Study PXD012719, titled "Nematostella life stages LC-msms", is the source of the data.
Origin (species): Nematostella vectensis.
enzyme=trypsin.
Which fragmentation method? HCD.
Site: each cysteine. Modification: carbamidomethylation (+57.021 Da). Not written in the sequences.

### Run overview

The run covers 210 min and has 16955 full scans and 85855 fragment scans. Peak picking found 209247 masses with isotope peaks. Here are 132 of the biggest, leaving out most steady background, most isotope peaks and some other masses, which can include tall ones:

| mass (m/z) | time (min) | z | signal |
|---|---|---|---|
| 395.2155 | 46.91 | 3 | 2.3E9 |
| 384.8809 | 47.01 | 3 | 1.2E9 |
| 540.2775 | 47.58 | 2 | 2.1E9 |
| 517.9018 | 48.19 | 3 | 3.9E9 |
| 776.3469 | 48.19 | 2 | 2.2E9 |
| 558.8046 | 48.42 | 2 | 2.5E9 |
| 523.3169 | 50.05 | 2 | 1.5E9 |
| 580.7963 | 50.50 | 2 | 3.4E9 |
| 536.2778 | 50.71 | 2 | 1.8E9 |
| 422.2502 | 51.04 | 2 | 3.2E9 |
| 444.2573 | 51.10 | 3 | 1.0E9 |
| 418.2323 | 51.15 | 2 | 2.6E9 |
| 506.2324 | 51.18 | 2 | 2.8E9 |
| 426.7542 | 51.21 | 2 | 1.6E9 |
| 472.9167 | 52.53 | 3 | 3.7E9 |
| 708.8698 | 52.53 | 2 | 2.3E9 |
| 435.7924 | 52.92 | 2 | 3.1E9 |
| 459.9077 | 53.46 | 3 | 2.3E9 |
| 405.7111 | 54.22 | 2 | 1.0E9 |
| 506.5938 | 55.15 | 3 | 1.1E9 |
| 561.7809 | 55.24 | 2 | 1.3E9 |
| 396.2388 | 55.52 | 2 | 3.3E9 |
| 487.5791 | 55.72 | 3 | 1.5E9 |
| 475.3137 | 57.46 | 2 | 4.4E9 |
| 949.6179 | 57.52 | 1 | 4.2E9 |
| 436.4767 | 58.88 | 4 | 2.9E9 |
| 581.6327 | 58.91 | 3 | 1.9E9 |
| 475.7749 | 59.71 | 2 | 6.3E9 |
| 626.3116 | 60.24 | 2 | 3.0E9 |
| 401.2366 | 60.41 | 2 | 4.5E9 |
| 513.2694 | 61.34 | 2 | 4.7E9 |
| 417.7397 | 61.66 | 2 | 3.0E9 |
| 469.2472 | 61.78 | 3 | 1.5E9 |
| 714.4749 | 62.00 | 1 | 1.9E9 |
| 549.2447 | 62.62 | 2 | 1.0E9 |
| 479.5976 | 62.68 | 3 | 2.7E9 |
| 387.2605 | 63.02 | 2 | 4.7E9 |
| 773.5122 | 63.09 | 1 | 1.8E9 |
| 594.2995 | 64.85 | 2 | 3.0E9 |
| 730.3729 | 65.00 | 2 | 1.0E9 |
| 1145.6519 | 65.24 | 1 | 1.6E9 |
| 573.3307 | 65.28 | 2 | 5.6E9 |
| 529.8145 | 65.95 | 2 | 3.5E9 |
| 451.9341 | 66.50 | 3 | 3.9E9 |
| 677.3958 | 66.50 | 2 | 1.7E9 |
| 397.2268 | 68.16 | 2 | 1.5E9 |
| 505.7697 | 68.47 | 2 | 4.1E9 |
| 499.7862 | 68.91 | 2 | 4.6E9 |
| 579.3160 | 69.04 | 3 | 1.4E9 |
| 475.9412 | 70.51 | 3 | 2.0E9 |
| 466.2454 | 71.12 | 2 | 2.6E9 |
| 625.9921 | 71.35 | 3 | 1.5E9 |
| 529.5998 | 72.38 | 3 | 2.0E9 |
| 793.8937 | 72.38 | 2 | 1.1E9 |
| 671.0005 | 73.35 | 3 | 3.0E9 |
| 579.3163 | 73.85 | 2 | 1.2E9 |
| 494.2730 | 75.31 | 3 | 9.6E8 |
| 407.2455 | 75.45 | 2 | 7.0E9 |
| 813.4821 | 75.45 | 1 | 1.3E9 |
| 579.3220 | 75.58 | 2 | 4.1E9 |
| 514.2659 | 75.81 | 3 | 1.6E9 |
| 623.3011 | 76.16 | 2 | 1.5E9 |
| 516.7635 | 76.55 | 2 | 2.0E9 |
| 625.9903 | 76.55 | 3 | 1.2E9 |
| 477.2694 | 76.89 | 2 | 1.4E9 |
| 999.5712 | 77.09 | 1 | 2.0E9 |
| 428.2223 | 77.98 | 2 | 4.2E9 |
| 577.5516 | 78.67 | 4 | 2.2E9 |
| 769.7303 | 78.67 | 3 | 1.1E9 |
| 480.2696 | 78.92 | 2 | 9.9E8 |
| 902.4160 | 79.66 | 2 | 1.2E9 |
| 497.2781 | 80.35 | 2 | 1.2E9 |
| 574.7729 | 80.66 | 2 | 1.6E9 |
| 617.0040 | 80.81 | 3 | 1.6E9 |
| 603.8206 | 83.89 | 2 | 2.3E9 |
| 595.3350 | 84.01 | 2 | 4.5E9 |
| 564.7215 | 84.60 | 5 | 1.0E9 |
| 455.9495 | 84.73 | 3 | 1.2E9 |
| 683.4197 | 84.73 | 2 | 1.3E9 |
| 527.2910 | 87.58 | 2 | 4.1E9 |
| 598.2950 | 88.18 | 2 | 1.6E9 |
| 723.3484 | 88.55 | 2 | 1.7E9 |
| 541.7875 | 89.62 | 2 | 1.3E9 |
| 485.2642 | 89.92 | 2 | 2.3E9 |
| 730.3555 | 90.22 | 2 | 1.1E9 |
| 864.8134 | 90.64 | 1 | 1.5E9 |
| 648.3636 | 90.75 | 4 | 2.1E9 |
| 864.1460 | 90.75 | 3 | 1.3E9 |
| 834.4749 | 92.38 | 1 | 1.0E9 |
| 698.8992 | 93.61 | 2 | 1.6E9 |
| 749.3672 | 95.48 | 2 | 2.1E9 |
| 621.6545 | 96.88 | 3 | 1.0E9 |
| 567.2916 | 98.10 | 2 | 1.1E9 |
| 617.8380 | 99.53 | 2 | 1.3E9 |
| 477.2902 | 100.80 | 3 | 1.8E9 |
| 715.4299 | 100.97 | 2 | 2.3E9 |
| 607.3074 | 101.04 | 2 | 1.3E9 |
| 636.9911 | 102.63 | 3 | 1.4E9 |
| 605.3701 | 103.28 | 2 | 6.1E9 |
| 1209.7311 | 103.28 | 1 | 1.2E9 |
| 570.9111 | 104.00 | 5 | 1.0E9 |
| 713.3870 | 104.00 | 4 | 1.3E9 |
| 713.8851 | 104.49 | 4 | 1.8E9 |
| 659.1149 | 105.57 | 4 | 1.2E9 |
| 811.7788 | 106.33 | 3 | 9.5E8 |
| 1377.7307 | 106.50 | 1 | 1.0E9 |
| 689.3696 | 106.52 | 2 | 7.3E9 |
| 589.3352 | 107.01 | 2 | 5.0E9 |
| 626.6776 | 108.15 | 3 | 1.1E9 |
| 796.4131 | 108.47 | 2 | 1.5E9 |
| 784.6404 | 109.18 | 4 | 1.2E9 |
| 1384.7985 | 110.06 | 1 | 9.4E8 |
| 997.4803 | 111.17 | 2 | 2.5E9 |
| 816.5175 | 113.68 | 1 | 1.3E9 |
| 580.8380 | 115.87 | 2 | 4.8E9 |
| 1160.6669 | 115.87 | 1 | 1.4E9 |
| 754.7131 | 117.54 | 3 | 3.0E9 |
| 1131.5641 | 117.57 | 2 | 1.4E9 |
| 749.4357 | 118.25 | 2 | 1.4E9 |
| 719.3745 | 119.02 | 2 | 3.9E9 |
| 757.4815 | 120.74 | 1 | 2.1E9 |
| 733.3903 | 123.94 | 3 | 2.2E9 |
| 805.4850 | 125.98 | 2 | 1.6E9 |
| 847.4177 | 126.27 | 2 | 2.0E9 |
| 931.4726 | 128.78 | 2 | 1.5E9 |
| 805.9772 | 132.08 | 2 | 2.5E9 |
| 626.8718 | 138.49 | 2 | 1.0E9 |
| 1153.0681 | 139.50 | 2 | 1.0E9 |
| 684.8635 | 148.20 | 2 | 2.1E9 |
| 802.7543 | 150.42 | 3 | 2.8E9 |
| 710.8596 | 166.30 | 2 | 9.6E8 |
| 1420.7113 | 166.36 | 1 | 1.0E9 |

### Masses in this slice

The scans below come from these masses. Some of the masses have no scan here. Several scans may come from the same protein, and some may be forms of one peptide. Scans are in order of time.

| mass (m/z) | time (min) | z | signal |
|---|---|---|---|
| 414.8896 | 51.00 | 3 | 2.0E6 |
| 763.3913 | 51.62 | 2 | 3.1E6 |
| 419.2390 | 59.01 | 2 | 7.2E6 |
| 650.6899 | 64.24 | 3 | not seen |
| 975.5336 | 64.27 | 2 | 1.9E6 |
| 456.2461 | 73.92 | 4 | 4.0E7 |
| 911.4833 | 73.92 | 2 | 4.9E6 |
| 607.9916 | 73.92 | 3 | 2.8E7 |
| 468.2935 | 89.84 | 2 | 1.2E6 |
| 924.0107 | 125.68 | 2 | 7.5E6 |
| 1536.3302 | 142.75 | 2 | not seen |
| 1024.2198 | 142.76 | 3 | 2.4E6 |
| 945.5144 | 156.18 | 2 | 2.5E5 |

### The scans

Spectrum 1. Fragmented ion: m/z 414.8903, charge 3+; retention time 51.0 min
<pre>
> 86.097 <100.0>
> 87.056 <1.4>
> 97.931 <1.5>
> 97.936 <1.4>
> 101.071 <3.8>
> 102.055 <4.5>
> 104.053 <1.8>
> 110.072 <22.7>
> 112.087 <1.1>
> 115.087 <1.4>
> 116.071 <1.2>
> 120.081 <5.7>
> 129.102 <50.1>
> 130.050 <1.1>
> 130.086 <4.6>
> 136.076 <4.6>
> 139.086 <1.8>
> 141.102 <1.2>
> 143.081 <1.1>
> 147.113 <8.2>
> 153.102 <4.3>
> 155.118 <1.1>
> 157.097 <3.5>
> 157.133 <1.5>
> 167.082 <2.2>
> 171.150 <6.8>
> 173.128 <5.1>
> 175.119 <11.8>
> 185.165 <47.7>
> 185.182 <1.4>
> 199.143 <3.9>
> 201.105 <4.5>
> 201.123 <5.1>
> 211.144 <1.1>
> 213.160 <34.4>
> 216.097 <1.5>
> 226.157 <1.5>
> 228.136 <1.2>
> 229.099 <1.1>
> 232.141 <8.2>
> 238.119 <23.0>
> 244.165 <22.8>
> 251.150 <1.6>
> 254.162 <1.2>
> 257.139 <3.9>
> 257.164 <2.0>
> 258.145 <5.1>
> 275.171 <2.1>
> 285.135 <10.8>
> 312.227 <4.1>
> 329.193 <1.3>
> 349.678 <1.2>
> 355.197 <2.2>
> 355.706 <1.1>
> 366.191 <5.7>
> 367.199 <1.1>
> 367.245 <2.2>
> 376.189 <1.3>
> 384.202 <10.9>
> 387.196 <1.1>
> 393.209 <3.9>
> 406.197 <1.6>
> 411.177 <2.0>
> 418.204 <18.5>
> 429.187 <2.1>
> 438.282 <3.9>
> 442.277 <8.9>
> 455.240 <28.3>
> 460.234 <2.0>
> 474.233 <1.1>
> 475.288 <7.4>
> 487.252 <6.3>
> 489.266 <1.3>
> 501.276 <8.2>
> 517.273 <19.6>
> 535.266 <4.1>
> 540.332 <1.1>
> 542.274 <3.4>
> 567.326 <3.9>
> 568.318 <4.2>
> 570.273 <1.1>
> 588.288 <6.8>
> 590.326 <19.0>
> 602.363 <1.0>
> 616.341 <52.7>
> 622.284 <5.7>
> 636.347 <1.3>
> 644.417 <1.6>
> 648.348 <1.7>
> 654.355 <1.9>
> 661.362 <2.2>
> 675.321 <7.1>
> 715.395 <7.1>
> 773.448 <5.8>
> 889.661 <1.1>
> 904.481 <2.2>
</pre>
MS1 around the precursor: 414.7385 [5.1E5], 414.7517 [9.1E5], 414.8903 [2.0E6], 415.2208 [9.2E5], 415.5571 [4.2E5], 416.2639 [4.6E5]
ID: HFVALSTNEPK
ID confidence: 90%
Other possibilities: none in contention
Source protein: Glucose-6-phosphate isomerase (NEMVEDRAFT_v1g189712, A7SGU1)
Fragment annotation: immonium L/I (86.10) | immonium N (87.06) | immonium E (102.06) | immonium H (110.07) | immonium F (120.08) | y1-H2O+ (129.10) | y1-NH3+ (130.09) | y1+ (147.11) | y2-H2O+ (226.16) | y2+ (244.17) | a2+ (257.14) | b2+ (285.14) | y3-H2O+ (355.20) | b3-H2O+ (366.19) | b3+ (384.20) | b4+ (455.24) | y4+ (487.25) | a5+ (540.33) | b5+ (568.32) | y5+ (588.29) | y6+ (675.32)

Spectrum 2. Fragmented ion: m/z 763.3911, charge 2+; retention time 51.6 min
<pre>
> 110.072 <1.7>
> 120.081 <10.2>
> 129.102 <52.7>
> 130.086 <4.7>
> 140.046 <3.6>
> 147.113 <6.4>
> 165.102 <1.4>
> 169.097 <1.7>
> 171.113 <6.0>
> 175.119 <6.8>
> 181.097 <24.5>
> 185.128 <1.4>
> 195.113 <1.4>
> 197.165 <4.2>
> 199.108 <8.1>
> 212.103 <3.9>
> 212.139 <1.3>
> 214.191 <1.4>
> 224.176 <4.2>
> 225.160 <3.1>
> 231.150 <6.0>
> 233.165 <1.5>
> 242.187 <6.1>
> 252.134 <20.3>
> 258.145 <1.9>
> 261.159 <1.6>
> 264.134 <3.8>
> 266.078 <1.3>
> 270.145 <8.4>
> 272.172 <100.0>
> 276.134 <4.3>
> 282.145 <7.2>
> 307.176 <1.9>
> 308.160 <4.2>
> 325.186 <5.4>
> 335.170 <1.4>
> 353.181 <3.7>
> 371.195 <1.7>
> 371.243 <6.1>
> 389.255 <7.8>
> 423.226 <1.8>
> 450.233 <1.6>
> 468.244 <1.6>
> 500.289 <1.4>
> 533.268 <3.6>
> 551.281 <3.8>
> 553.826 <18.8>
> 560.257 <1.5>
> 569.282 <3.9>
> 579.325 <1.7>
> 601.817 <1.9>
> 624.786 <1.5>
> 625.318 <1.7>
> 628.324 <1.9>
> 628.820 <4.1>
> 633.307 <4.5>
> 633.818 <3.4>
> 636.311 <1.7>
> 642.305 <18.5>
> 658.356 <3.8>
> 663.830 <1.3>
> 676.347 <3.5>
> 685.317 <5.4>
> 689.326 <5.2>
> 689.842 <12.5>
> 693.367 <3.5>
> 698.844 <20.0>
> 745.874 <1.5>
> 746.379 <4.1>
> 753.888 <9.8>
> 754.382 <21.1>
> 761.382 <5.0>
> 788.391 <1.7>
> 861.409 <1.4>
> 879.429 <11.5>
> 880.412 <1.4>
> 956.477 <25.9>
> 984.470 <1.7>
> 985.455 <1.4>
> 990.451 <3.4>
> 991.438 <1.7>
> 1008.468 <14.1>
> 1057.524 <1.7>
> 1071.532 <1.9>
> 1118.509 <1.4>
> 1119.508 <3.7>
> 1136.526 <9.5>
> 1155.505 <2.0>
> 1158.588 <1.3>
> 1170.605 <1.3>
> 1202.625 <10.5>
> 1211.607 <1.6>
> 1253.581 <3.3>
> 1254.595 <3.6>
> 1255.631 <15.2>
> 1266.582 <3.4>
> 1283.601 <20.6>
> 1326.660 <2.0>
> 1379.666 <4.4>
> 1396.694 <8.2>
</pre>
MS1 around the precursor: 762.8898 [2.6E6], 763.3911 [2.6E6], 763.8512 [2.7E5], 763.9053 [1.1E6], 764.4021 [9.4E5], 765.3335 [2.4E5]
ID: KLFQEDANRFEK selected as M+1
ID confidence: 99%
Other possibilities: none in contention
Source protein: Glucose-6-phosphate isomerase (NEMVEDRAFT_v1g189712, A7SGU1)
Fragment annotation: immonium F (120.08) | y1-H2O+ (129.10) | y1-NH3+ (130.09) | y1+ (147.11) | a2+ (214.19) | b2-H2O+ (224.18) | b2-NH3+ (225.16) | b2+ (242.19) | y2-H2O+ (258.15) | b3-H2O+ (371.24) | b3+ (389.26) | y3+ (423.23) | b4-NH3+ (500.29) | y9-NH3++ (560.26) | y4+ (579.33) | b10++ (625.32) | y10-H2O++ (633.31) | y10++ (642.31) | y5-NH3+ (676.35) | b11++ (689.84) | y5+ (693.37) | y11++ (698.84) | prec-H2O++ (753.89) | prec-NH3++ (754.38) | b6+ (761.38) | y7+ (879.43) | y8-H2O+ (990.45) | y8-NH3+ (991.44) | y8+ (1008.47) | y9-H2O+ (1118.51) | y9-NH3+ (1119.51) | y9+ (1136.53) | y10-NH3+ (1266.58) | y10+ (1283.60) | y11-NH3+ (1379.67) | y11+ (1396.69)

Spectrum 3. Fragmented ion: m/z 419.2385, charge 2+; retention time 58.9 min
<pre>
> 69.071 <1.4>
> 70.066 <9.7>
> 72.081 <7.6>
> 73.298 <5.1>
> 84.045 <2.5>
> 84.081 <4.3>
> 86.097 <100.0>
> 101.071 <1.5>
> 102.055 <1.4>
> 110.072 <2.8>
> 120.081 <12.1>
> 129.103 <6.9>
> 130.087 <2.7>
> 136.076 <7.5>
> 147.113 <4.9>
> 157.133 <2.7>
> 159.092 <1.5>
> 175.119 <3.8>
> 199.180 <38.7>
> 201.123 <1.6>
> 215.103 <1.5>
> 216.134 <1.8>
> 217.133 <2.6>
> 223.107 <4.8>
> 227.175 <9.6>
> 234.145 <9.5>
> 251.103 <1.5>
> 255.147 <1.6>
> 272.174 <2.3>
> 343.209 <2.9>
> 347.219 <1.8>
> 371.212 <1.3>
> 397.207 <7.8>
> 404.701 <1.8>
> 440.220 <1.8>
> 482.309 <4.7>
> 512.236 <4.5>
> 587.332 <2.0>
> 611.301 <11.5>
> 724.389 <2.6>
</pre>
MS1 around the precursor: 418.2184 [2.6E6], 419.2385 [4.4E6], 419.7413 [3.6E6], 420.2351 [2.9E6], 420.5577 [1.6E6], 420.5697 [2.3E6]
ID: LLVDYSK
ID confidence: 99%
Other possibilities: none in contention
Source protein: Glucose-6-phosphate isomerase (NEMVEDRAFT_v1g189712, A7SGU1)
Fragment annotation: immonium V (72.08) | immonium K-NH3 (84.08) | immonium L/I (86.10) | y1-H2O+ (129.10) | y1-NH3+ (130.09) | immonium Y (136.08) | y1+ (147.11) | a2+ (199.18) | internal VD (215.10) | y2-H2O+ (216.13) | internal YS-CO (223.11) | b2+ (227.18) | y2+ (234.15) | internal YS (251.10) | y3+ (397.21) | y4+ (512.24) | y5+ (611.30) | y6+ (724.39)

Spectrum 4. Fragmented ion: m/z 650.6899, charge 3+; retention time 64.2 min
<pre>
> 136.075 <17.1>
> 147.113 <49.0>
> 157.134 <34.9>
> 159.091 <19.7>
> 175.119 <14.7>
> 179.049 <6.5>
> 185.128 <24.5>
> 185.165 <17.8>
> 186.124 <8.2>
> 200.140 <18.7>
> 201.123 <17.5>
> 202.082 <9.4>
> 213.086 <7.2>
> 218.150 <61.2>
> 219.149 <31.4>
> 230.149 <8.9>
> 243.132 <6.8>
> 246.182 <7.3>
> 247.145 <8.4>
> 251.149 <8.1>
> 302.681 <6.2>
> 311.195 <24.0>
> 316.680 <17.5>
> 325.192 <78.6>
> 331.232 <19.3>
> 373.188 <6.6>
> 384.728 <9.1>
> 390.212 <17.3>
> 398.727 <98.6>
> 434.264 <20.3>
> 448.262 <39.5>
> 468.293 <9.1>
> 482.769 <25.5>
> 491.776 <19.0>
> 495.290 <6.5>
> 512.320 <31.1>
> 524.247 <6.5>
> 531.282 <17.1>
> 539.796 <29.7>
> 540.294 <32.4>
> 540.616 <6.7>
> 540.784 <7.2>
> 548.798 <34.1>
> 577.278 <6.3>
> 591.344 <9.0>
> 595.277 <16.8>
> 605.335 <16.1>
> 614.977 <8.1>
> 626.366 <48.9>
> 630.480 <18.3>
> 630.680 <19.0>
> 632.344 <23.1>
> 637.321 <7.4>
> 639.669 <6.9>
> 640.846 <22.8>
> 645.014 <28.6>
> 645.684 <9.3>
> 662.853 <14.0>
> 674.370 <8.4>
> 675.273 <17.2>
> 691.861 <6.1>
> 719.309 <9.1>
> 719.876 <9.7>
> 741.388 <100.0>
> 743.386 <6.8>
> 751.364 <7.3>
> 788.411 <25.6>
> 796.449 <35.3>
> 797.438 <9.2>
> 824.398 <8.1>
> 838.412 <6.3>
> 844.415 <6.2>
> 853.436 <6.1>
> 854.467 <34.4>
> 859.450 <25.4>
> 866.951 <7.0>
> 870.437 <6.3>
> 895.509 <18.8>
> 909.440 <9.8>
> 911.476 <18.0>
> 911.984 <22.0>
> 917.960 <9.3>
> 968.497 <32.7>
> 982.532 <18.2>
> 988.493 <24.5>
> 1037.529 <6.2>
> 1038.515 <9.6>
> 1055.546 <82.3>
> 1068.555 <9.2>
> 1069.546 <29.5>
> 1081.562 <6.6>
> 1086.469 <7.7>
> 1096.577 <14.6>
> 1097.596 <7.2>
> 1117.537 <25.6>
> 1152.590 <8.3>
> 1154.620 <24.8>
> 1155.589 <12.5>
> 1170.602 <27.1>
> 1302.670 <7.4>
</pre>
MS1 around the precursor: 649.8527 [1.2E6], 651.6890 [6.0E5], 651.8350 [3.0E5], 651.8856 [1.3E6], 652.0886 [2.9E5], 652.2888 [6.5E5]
ID: KGLNVHFVSNIDGTHLAK
ID confidence: 99%
Other possibilities: none in contention
Source protein: Glucose-6-phosphate isomerase (NEMVEDRAFT_v1g189712, A7SGU1)
Fragment annotation: y1+ (147.11) | internal LA-CO (157.13) | internal LA (185.13) | b2+ (186.12) | y2-H2O+ (200.14) | y2-NH3+ (201.12) | internal SN (202.08) | y2+ (218.15) | internal FV-CO (219.15) | internal FV (247.15) | internal HL (251.15) | b6-NH3++ (316.68) | b6++ (325.19) | y3+ (331.23) | b7-NH3++ (390.21) | b7++ (398.73) | b8++ (448.26) | y4+ (468.29) | b9-H2O++ (482.77) | b9++ (491.78) | b5-NH3+ (495.29) | b5+ (512.32) | b10-H2O++ (539.80) | b10-NH3++ (540.29) | b10++ (548.80) | b11++ (605.34) | y6+ (626.37) | b6-NH3+ (632.34) | prec-NH3+++ (645.01) | b12++ (662.85) | y13++ (719.88) | y7+ (741.39) | b7+ (796.45) | y8+ (854.47) | b16++ (866.95) | b8+ (895.51) | y17++ (911.48) | y17++ 13C (911.98) | y9+ (968.50) | b9+ (982.53) | y10-H2O+ (1037.53) | y10-NH3+ (1038.52) | y10+ (1055.55) | b10+ (1096.58) | y11+ (1154.62)

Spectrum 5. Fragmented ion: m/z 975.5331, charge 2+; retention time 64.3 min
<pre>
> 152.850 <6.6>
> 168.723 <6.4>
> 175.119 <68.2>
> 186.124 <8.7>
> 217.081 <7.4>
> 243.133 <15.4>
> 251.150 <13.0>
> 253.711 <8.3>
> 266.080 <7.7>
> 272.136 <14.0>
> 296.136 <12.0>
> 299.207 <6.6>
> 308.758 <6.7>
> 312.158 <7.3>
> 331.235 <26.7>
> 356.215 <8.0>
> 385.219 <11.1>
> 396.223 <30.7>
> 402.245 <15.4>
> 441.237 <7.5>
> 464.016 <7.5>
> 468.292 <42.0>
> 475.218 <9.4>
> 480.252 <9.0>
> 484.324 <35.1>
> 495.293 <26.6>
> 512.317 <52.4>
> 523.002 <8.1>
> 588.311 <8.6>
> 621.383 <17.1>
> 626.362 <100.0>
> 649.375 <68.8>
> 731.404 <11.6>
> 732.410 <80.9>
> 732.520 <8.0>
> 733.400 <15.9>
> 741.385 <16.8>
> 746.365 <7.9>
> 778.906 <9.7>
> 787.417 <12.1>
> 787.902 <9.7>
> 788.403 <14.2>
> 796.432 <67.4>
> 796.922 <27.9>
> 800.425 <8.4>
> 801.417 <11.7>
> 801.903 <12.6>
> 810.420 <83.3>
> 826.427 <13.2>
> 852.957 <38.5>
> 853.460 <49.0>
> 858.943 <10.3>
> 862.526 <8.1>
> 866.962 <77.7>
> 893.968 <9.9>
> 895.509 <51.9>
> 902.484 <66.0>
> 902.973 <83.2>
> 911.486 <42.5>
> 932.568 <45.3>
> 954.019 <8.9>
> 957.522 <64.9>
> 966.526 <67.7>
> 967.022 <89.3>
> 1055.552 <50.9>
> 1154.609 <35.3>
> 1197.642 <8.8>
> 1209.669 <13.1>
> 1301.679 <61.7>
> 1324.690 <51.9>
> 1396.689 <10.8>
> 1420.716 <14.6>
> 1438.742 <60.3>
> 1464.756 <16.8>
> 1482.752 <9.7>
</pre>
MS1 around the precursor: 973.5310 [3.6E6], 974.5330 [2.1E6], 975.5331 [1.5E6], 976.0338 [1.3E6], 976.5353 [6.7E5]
The same neutral mass as scan 4, in a different charge state and at about the same time. The peaks in common include that scan's b16++, y3+, y4+, y6+, y7+, y10+, y11+ and y17++.
ID: KGLNVHFVSNIDGTHLAK
ID confidence: 99%
Other possibilities: none in contention
Source protein: Glucose-6-phosphate isomerase (NEMVEDRAFT_v1g189712, A7SGU1)
Fragment annotation: b2+ (186.12) | internal HL (251.15) | internal GTH (296.14) | b3+ (299.21) | y3+ (331.24) | b4-NH3+ (396.22) | y4+ (468.29) | a5+ (484.32) | b5-NH3+ (495.29) | b5+ (512.32) | a6+ (621.38) | y6+ (626.36) | b6+ (649.38) | y7+ (741.39) | b7+ (796.43) | b15-H2O++ (801.42) | b15-NH3++ (801.90) | b15++ (810.42) | y15++ (826.43) | b16++ (866.96) | b17-NH3++ (893.97) | b8+ (895.51) | b17++ (902.48) | y17-NH3++ (902.97) | y17++ (911.49) | prec-H2O++ (966.53) | prec-NH3++ (967.02) | y10+ (1055.55) | y11+ (1154.61) | b11+ (1209.67) | y12+ (1301.68) | b12+ (1324.69) | y13-H2O+ (1420.72) | y13+ (1438.74) | b14-H2O+ (1464.76) | b14+ (1482.75)

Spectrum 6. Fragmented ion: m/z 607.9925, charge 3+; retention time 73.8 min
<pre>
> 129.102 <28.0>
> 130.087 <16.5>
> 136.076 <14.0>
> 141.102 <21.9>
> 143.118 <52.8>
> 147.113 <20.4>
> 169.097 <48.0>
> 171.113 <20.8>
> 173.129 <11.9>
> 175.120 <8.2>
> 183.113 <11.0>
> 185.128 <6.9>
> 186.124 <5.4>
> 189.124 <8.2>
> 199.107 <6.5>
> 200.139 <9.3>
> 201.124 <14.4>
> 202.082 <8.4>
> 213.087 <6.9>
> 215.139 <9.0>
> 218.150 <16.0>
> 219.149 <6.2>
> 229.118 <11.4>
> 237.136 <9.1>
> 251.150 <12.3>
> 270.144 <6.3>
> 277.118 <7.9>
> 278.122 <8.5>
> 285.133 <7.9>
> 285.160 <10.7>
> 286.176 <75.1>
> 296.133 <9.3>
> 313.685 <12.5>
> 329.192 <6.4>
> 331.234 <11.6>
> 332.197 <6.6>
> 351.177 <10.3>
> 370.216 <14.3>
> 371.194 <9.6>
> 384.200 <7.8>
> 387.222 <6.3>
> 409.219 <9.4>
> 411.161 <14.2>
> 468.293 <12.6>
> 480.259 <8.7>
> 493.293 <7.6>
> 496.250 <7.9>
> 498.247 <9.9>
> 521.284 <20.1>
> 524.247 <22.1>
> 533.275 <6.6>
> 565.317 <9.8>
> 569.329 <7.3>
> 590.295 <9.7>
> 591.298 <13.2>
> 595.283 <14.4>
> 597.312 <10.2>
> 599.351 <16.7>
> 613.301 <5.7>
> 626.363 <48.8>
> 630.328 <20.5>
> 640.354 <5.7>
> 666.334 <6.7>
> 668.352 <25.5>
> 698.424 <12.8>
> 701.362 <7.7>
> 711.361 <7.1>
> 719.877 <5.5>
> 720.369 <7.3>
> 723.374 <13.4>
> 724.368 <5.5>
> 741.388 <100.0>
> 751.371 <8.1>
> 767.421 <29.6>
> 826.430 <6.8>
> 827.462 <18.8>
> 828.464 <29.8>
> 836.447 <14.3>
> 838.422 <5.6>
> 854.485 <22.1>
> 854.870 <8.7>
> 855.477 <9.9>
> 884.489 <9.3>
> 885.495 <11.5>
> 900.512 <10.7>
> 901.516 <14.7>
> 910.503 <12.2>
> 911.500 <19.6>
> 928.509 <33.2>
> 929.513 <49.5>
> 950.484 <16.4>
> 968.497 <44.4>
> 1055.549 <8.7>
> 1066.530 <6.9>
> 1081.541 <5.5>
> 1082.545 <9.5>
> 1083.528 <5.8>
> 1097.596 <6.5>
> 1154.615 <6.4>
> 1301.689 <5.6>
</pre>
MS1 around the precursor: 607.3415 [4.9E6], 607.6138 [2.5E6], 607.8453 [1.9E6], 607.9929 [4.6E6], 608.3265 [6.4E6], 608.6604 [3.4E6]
Relative to scan 4, the neutral mass is about 128.09 Da lighter. The peaks in common include that scan's y2+, y3+, y4+, y6+, y7+, y10+, y11+ and y13++. Moved by the same mass: that scan's b7+ to 668.35 (b6+ here), b8+ to 767.42 (b7+ here), b10+ to 968.50 (b9+ here).
ID: GLNVHFVSNIDGTHLAK
ID confidence: 99%
Other possibilities: none in contention
Source protein: Glucose-6-phosphate isomerase (NEMVEDRAFT_v1g189712, A7SGU1)
Fragment annotation: y1-H2O+ (129.10) | y1-NH3+ (130.09) | a2+ (143.12) | y1+ (147.11) | b2+ (171.11) | y2-H2O+ (200.14) | y2-NH3+ (201.12) | y2+ (218.15) | internal GTH (296.13) | y6++ (313.69) | y3+ (331.23) | internal NVH (351.18) | internal VHF (384.20) | internal GTHL (409.22) | internal DGTH (411.16) | y4+ (468.29) | internal NVHF (498.25) | b5+ (521.28) | b11-NH3++ (590.30) | y6+ (626.36) | a6+ (640.35) | b6+ (668.35) | y13-NH3++ (711.36) | y13++ (719.88) | y7-H2O+ (723.37) | y7-NH3+ (724.37) | y7+ (741.39) | b7+ (767.42) | y15++ (826.43) | b8-H2O+ (836.45) | b9-H2O+ (950.48) | b9+ (968.50) | y10+ (1055.55) | y11+ (1154.62) | y12+ (1301.69)

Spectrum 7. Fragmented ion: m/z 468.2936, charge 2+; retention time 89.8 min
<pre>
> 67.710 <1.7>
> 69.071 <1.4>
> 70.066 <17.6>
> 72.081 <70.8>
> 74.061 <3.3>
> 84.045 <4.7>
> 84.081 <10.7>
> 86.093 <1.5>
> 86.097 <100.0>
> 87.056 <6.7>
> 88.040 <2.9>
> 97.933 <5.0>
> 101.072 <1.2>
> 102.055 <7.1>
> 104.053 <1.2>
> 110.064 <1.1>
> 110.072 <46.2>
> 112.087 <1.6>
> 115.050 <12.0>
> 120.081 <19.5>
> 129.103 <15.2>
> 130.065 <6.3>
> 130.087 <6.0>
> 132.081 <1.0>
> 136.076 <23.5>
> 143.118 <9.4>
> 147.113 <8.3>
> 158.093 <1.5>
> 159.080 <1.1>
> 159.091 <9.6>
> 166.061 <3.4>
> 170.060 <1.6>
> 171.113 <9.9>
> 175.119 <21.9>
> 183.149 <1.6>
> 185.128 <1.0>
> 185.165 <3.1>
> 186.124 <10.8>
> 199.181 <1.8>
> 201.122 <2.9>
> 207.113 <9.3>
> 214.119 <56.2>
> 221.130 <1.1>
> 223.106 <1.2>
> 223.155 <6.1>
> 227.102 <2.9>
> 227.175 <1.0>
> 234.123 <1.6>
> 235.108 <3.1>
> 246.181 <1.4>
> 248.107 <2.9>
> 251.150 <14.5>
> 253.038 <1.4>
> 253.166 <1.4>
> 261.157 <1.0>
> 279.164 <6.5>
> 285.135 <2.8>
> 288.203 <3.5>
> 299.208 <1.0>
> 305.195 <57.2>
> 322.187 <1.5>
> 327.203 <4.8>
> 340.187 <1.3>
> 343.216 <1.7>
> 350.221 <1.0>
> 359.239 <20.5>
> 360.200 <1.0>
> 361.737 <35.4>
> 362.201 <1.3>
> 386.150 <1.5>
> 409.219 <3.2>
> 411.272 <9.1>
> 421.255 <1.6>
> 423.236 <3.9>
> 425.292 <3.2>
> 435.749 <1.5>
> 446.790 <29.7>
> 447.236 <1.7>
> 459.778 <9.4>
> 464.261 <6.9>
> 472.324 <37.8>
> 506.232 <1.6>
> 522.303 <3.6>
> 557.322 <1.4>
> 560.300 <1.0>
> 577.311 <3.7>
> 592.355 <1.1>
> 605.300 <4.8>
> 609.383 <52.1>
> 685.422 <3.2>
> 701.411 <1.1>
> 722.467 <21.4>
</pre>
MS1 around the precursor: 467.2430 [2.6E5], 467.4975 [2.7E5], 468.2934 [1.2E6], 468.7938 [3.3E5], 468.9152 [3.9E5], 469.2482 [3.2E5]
ID: (+43.01)-AVLHIALR
ID confidence: 85%
Other possibilities: none in contention
Source protein: Glucose-6-phosphate isomerase (NEMVEDRAFT_v1g189712, A7SGU1)
Fragment annotation: immonium V (72.08) | immonium L/I (86.10) | a1+ (87.06) | immonium H (110.07) | immonium R-NH3 (112.09) | b1+ (115.05) | y1-NH3+ (158.09) | y1+ (175.12) | internal IA (185.13) | a2+ (186.12) | b2+ (214.12) | internal LH-CO (223.16) | internal LH (251.15) | y2+ (288.20) | a3+ (299.21) | y5++ (305.20) | internal HIA (322.19) | b3+ (327.20) | internal VLH (350.22) | y3+ (359.24) | y6++ (361.74) | y7++ (411.27) | prec-NH3++ (459.78) | b4+ (464.26) | y4+ (472.32) | y5-NH3+ (592.36) | y5+ (609.38) | y6+ (722.47)

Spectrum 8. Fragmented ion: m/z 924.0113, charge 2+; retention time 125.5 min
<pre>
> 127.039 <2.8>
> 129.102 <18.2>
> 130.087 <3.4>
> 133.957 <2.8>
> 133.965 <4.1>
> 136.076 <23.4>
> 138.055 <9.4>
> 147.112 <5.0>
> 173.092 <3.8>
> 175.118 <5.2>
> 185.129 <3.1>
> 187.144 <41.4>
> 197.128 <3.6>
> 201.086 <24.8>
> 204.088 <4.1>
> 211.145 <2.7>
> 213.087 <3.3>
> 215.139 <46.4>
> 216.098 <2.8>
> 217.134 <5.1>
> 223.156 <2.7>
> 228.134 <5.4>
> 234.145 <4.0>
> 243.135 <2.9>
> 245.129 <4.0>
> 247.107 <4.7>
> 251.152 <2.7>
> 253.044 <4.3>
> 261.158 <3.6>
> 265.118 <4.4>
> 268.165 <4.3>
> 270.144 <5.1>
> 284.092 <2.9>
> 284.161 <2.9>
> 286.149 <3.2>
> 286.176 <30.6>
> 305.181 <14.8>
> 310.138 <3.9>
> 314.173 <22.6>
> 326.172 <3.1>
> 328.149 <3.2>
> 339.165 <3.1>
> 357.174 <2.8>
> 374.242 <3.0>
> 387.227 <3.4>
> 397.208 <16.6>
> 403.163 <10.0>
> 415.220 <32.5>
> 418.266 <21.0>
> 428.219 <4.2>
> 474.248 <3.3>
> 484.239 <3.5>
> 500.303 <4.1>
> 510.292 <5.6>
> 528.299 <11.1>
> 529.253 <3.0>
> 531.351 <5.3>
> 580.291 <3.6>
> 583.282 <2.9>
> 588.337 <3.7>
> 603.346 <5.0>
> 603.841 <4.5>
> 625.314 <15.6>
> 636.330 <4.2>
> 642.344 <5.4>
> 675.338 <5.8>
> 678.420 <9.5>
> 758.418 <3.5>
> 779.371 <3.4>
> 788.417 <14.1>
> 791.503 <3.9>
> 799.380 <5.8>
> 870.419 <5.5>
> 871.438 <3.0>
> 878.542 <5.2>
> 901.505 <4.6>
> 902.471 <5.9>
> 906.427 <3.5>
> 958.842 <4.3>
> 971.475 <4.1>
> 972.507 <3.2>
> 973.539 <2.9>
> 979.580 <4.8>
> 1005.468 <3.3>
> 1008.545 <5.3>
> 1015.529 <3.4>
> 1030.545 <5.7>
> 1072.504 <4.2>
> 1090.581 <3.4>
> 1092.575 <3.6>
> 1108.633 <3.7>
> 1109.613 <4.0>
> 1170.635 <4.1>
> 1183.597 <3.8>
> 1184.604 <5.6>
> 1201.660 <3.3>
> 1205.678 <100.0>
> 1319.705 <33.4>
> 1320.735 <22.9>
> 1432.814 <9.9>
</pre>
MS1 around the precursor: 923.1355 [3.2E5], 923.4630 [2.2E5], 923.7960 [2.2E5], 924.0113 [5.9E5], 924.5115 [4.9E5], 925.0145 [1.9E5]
ID: TLAELNPETSLFIIASK
ID confidence: 99%
Other possibilities: none in contention
Source protein: Glucose-6-phosphate isomerase (NEMVEDRAFT_v1g189712, A7SGU1)
Fragment annotation: y1-H2O+ (129.10) | y1-NH3+ (130.09) | y1+ (147.11) | internal AE-CO (173.09) | internal LA (185.13) | a2+ (187.14) | b2-H2O+ (197.13) | internal AE (201.09) | b2+ (215.14) | internal LN (228.13) | y2+ (234.15) | internal EL (243.14) | internal LF (261.16) | b3-H2O+ (268.17) | b3+ (286.18) | y3+ (305.18) | internal PET-H2O (310.14) | internal LAE (314.17) | internal PET (328.15) | internal ELN-H2O (339.17) | internal ELN (357.17) | internal LFI (374.24) | a4+ (387.23) | b4-H2O+ (397.21) | b4+ (415.22) | y4+ (418.27) | b5-H2O+ (510.29) | b5+ (528.30) | y5+ (531.35) | y11++ (603.35) | b6-NH3+ (625.31) | b6+ (642.34) | internal PETSLF (675.34) | y6+ (678.42) | y7+ (791.50) | y8+ (878.54) | y9+ (979.58) | y10+ (1108.63) | y11+ (1205.68) | y12+ (1319.71) | y13+ (1432.81)

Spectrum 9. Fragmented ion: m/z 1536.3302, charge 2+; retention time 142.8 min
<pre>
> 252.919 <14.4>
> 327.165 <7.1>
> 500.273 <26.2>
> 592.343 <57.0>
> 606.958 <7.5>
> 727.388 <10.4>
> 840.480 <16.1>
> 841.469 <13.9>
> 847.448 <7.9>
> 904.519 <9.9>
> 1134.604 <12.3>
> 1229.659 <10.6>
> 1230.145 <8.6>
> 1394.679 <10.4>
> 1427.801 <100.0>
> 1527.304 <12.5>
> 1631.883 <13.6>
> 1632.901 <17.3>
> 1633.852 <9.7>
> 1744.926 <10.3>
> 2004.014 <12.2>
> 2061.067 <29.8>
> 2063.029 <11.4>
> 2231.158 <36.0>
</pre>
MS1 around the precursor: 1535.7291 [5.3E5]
ID: AITDVINIGIGGSDLGPLMVTEALQPYGKK selected as M+1
ID confidence: 90%
Other possibilities: none in contention
Source protein: Glucose-6-phosphate isomerase (NEMVEDRAFT_v1g189712, A7SGU1)
Fragment annotation: b5+ (500.27) | y5+ (592.34) | b7+ (727.39) | b8+ (840.48) | y8+ (904.52) | y10+ (1134.60) | y24++ (1229.66) | prec-NH3++ (1527.30) | y15+ (1631.88) | y19+ (2004.01) | y20+ (2061.07) | y22+ (2231.16)

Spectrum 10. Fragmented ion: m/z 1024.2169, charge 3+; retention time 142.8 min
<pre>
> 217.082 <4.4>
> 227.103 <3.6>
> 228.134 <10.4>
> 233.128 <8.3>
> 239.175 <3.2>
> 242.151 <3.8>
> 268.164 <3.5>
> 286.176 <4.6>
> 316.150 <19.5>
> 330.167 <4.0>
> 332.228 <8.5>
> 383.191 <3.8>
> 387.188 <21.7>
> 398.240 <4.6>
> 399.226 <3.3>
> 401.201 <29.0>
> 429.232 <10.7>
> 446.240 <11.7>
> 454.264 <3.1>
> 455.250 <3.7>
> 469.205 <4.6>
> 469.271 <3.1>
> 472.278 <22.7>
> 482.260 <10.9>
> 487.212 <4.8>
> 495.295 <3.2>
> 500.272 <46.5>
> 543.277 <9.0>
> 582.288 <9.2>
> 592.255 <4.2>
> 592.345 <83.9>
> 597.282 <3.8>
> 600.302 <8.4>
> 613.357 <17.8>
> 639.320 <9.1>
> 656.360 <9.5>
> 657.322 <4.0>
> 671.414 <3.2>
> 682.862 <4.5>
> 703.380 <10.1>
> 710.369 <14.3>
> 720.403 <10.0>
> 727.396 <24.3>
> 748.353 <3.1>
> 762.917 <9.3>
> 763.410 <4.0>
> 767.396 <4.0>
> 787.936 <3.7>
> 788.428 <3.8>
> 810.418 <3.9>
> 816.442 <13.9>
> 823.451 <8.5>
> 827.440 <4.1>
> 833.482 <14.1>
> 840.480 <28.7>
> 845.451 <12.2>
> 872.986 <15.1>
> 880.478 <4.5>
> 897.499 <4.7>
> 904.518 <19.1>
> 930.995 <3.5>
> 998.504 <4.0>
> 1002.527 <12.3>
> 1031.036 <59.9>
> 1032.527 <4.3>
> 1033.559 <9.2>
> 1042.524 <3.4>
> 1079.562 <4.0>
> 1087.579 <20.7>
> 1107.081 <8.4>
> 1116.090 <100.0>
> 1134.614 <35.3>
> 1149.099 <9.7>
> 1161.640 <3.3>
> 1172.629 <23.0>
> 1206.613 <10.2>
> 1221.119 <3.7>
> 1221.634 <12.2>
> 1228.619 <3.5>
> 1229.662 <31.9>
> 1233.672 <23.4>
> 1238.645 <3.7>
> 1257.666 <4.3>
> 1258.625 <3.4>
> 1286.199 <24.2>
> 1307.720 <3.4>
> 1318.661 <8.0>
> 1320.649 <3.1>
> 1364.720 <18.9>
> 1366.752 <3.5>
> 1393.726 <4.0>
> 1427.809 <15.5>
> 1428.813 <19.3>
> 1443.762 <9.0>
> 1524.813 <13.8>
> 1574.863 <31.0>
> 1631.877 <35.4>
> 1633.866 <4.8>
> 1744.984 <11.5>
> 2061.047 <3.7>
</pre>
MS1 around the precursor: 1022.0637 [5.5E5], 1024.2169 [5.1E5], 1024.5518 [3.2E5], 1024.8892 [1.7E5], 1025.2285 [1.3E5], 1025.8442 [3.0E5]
ID: AITDVINIGIGGSDLGPLMVTEALQPYGKK
ID confidence: 99%
Other possibilities: none in contention
Source protein: Glucose-6-phosphate isomerase (NEMVEDRAFT_v1g189712, A7SGU1)
Fragment annotation: internal TD (217.08) | internal IN (228.13) | internal LQ (242.15) | b3-H2O+ (268.16) | b3+ (286.18) | internal TDV (316.15) | internal ITD (330.17) | y3+ (332.23) | b4-H2O+ (383.19) | internal INIG (398.24) | b4+ (401.20) | internal ITDV (429.23) | internal PYGK (446.24) | a5+ (472.28) | b5-H2O+ (482.26) | y4+ (495.30) | b5+ (500.27) | y5+ (592.35) | b6+ (613.36) | y12++ (682.86) | y6-NH3+ (703.38) | b7-NH3+ (710.37) | y6+ (720.40) | b7+ (727.40) | y14++ (787.94) | y15++ (816.44) | b8-NH3+ (823.45) | y7+ (833.48) | b8+ (840.48) | y16++ (872.99) | b9-NH3+ (880.48) | b9+ (897.50) | y8+ (904.52) | y19++ (1002.53) | y20++ (1031.04) | y9+ (1033.56) | y21++ (1087.58) | y22-H2O++ (1107.08) | y22++ (1116.09) | y10+ (1134.61) | y23++ (1172.63) | y24++ (1229.66) | y11+ (1233.67) | y25++ (1286.20) | y12+ (1364.72) | y28++ (1443.76) | y14+ (1574.86) | y15+ (1631.88) | y16+ (1744.98) | y20+ (2061.05)

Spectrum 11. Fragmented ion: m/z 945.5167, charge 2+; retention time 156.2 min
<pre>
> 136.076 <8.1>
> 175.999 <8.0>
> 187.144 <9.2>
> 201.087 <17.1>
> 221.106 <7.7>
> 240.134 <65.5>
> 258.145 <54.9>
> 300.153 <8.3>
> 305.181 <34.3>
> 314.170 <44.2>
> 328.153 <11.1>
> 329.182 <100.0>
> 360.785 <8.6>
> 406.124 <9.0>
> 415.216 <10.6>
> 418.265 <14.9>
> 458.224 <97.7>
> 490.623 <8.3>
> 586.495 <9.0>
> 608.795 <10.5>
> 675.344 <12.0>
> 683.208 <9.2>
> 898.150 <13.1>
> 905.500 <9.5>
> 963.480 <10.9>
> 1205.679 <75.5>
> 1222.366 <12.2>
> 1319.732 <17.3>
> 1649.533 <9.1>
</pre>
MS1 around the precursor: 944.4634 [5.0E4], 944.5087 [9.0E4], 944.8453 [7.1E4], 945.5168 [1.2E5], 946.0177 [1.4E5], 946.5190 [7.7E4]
ID: (+43.01)-TLAELNPETSLFIIASK
ID confidence: 40%
Other possibilities: none in contention
Source protein: Glucose-6-phosphate isomerase (NEMVEDRAFT_v1g189712, A7SGU1), if the peptide is right
Fragment annotation: internal AE (201.09) | b2-H2O+ (240.13) | b2+ (258.15) | y3+ (305.18) | internal LAE (314.17) | internal PET (328.15) | b3+ (329.18) | y4+ (418.27) | b4+ (458.22) | y11+ (1205.68) | y12+ (1319.73)

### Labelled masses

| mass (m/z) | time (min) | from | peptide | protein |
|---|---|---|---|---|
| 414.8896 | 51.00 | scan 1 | HFVALSTNEPK | Glucose-6-phosphate isomerase (A7SGU1) |
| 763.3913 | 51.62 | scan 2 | KLFQEDANRFEK selected as M+1 | Glucose-6-phosphate isomerase (A7SGU1) |
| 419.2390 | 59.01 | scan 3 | LLVDYSK | Glucose-6-phosphate isomerase (A7SGU1) |
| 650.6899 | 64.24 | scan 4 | KGLNVHFVSNIDGTHLAK | Glucose-6-phosphate isomerase (A7SGU1) |
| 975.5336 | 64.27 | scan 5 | KGLNVHFVSNIDGTHLAK | Glucose-6-phosphate isomerase (A7SGU1) |
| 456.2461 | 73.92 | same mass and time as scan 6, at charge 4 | GLNVHFVSNIDGTHLAK | Glucose-6-phosphate isomerase (A7SGU1) |
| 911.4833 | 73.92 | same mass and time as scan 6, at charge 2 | GLNVHFVSNIDGTHLAK | Glucose-6-phosphate isomerase (A7SGU1) |
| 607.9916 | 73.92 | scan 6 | GLNVHFVSNIDGTHLAK | Glucose-6-phosphate isomerase (A7SGU1) |
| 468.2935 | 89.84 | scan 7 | (+43.01)-AVLHIALR | Glucose-6-phosphate isomerase (A7SGU1) |
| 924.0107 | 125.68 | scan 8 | TLAELNPETSLFIIASK | Glucose-6-phosphate isomerase (A7SGU1) |
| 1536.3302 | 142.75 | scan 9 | AITDVINIGIGGSDLGPLMVTEALQPYGKK selected as M+1 | Glucose-6-phosphate isomerase (A7SGU1) |
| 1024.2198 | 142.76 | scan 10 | AITDVINIGIGGSDLGPLMVTEALQPYGKK | Glucose-6-phosphate isomerase (A7SGU1) |
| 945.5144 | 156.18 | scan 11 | (+43.01)-TLAELNPETSLFIIASK (only a guess) | Glucose-6-phosphate isomerase (A7SGU1), if the peptide is right |

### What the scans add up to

- Scans 1, 2, 3, 4, 5, 6, 7, 8, 9 and 10: 8 peptides of Glucose-6-phosphate isomerase (NEMVEDRAFT_v1g189712, A7SGU1). These scans cover residues 28-39, 51-57, 97-104, 148-211 and 242-252 of its 557 residues. Scan 11 may belong here too.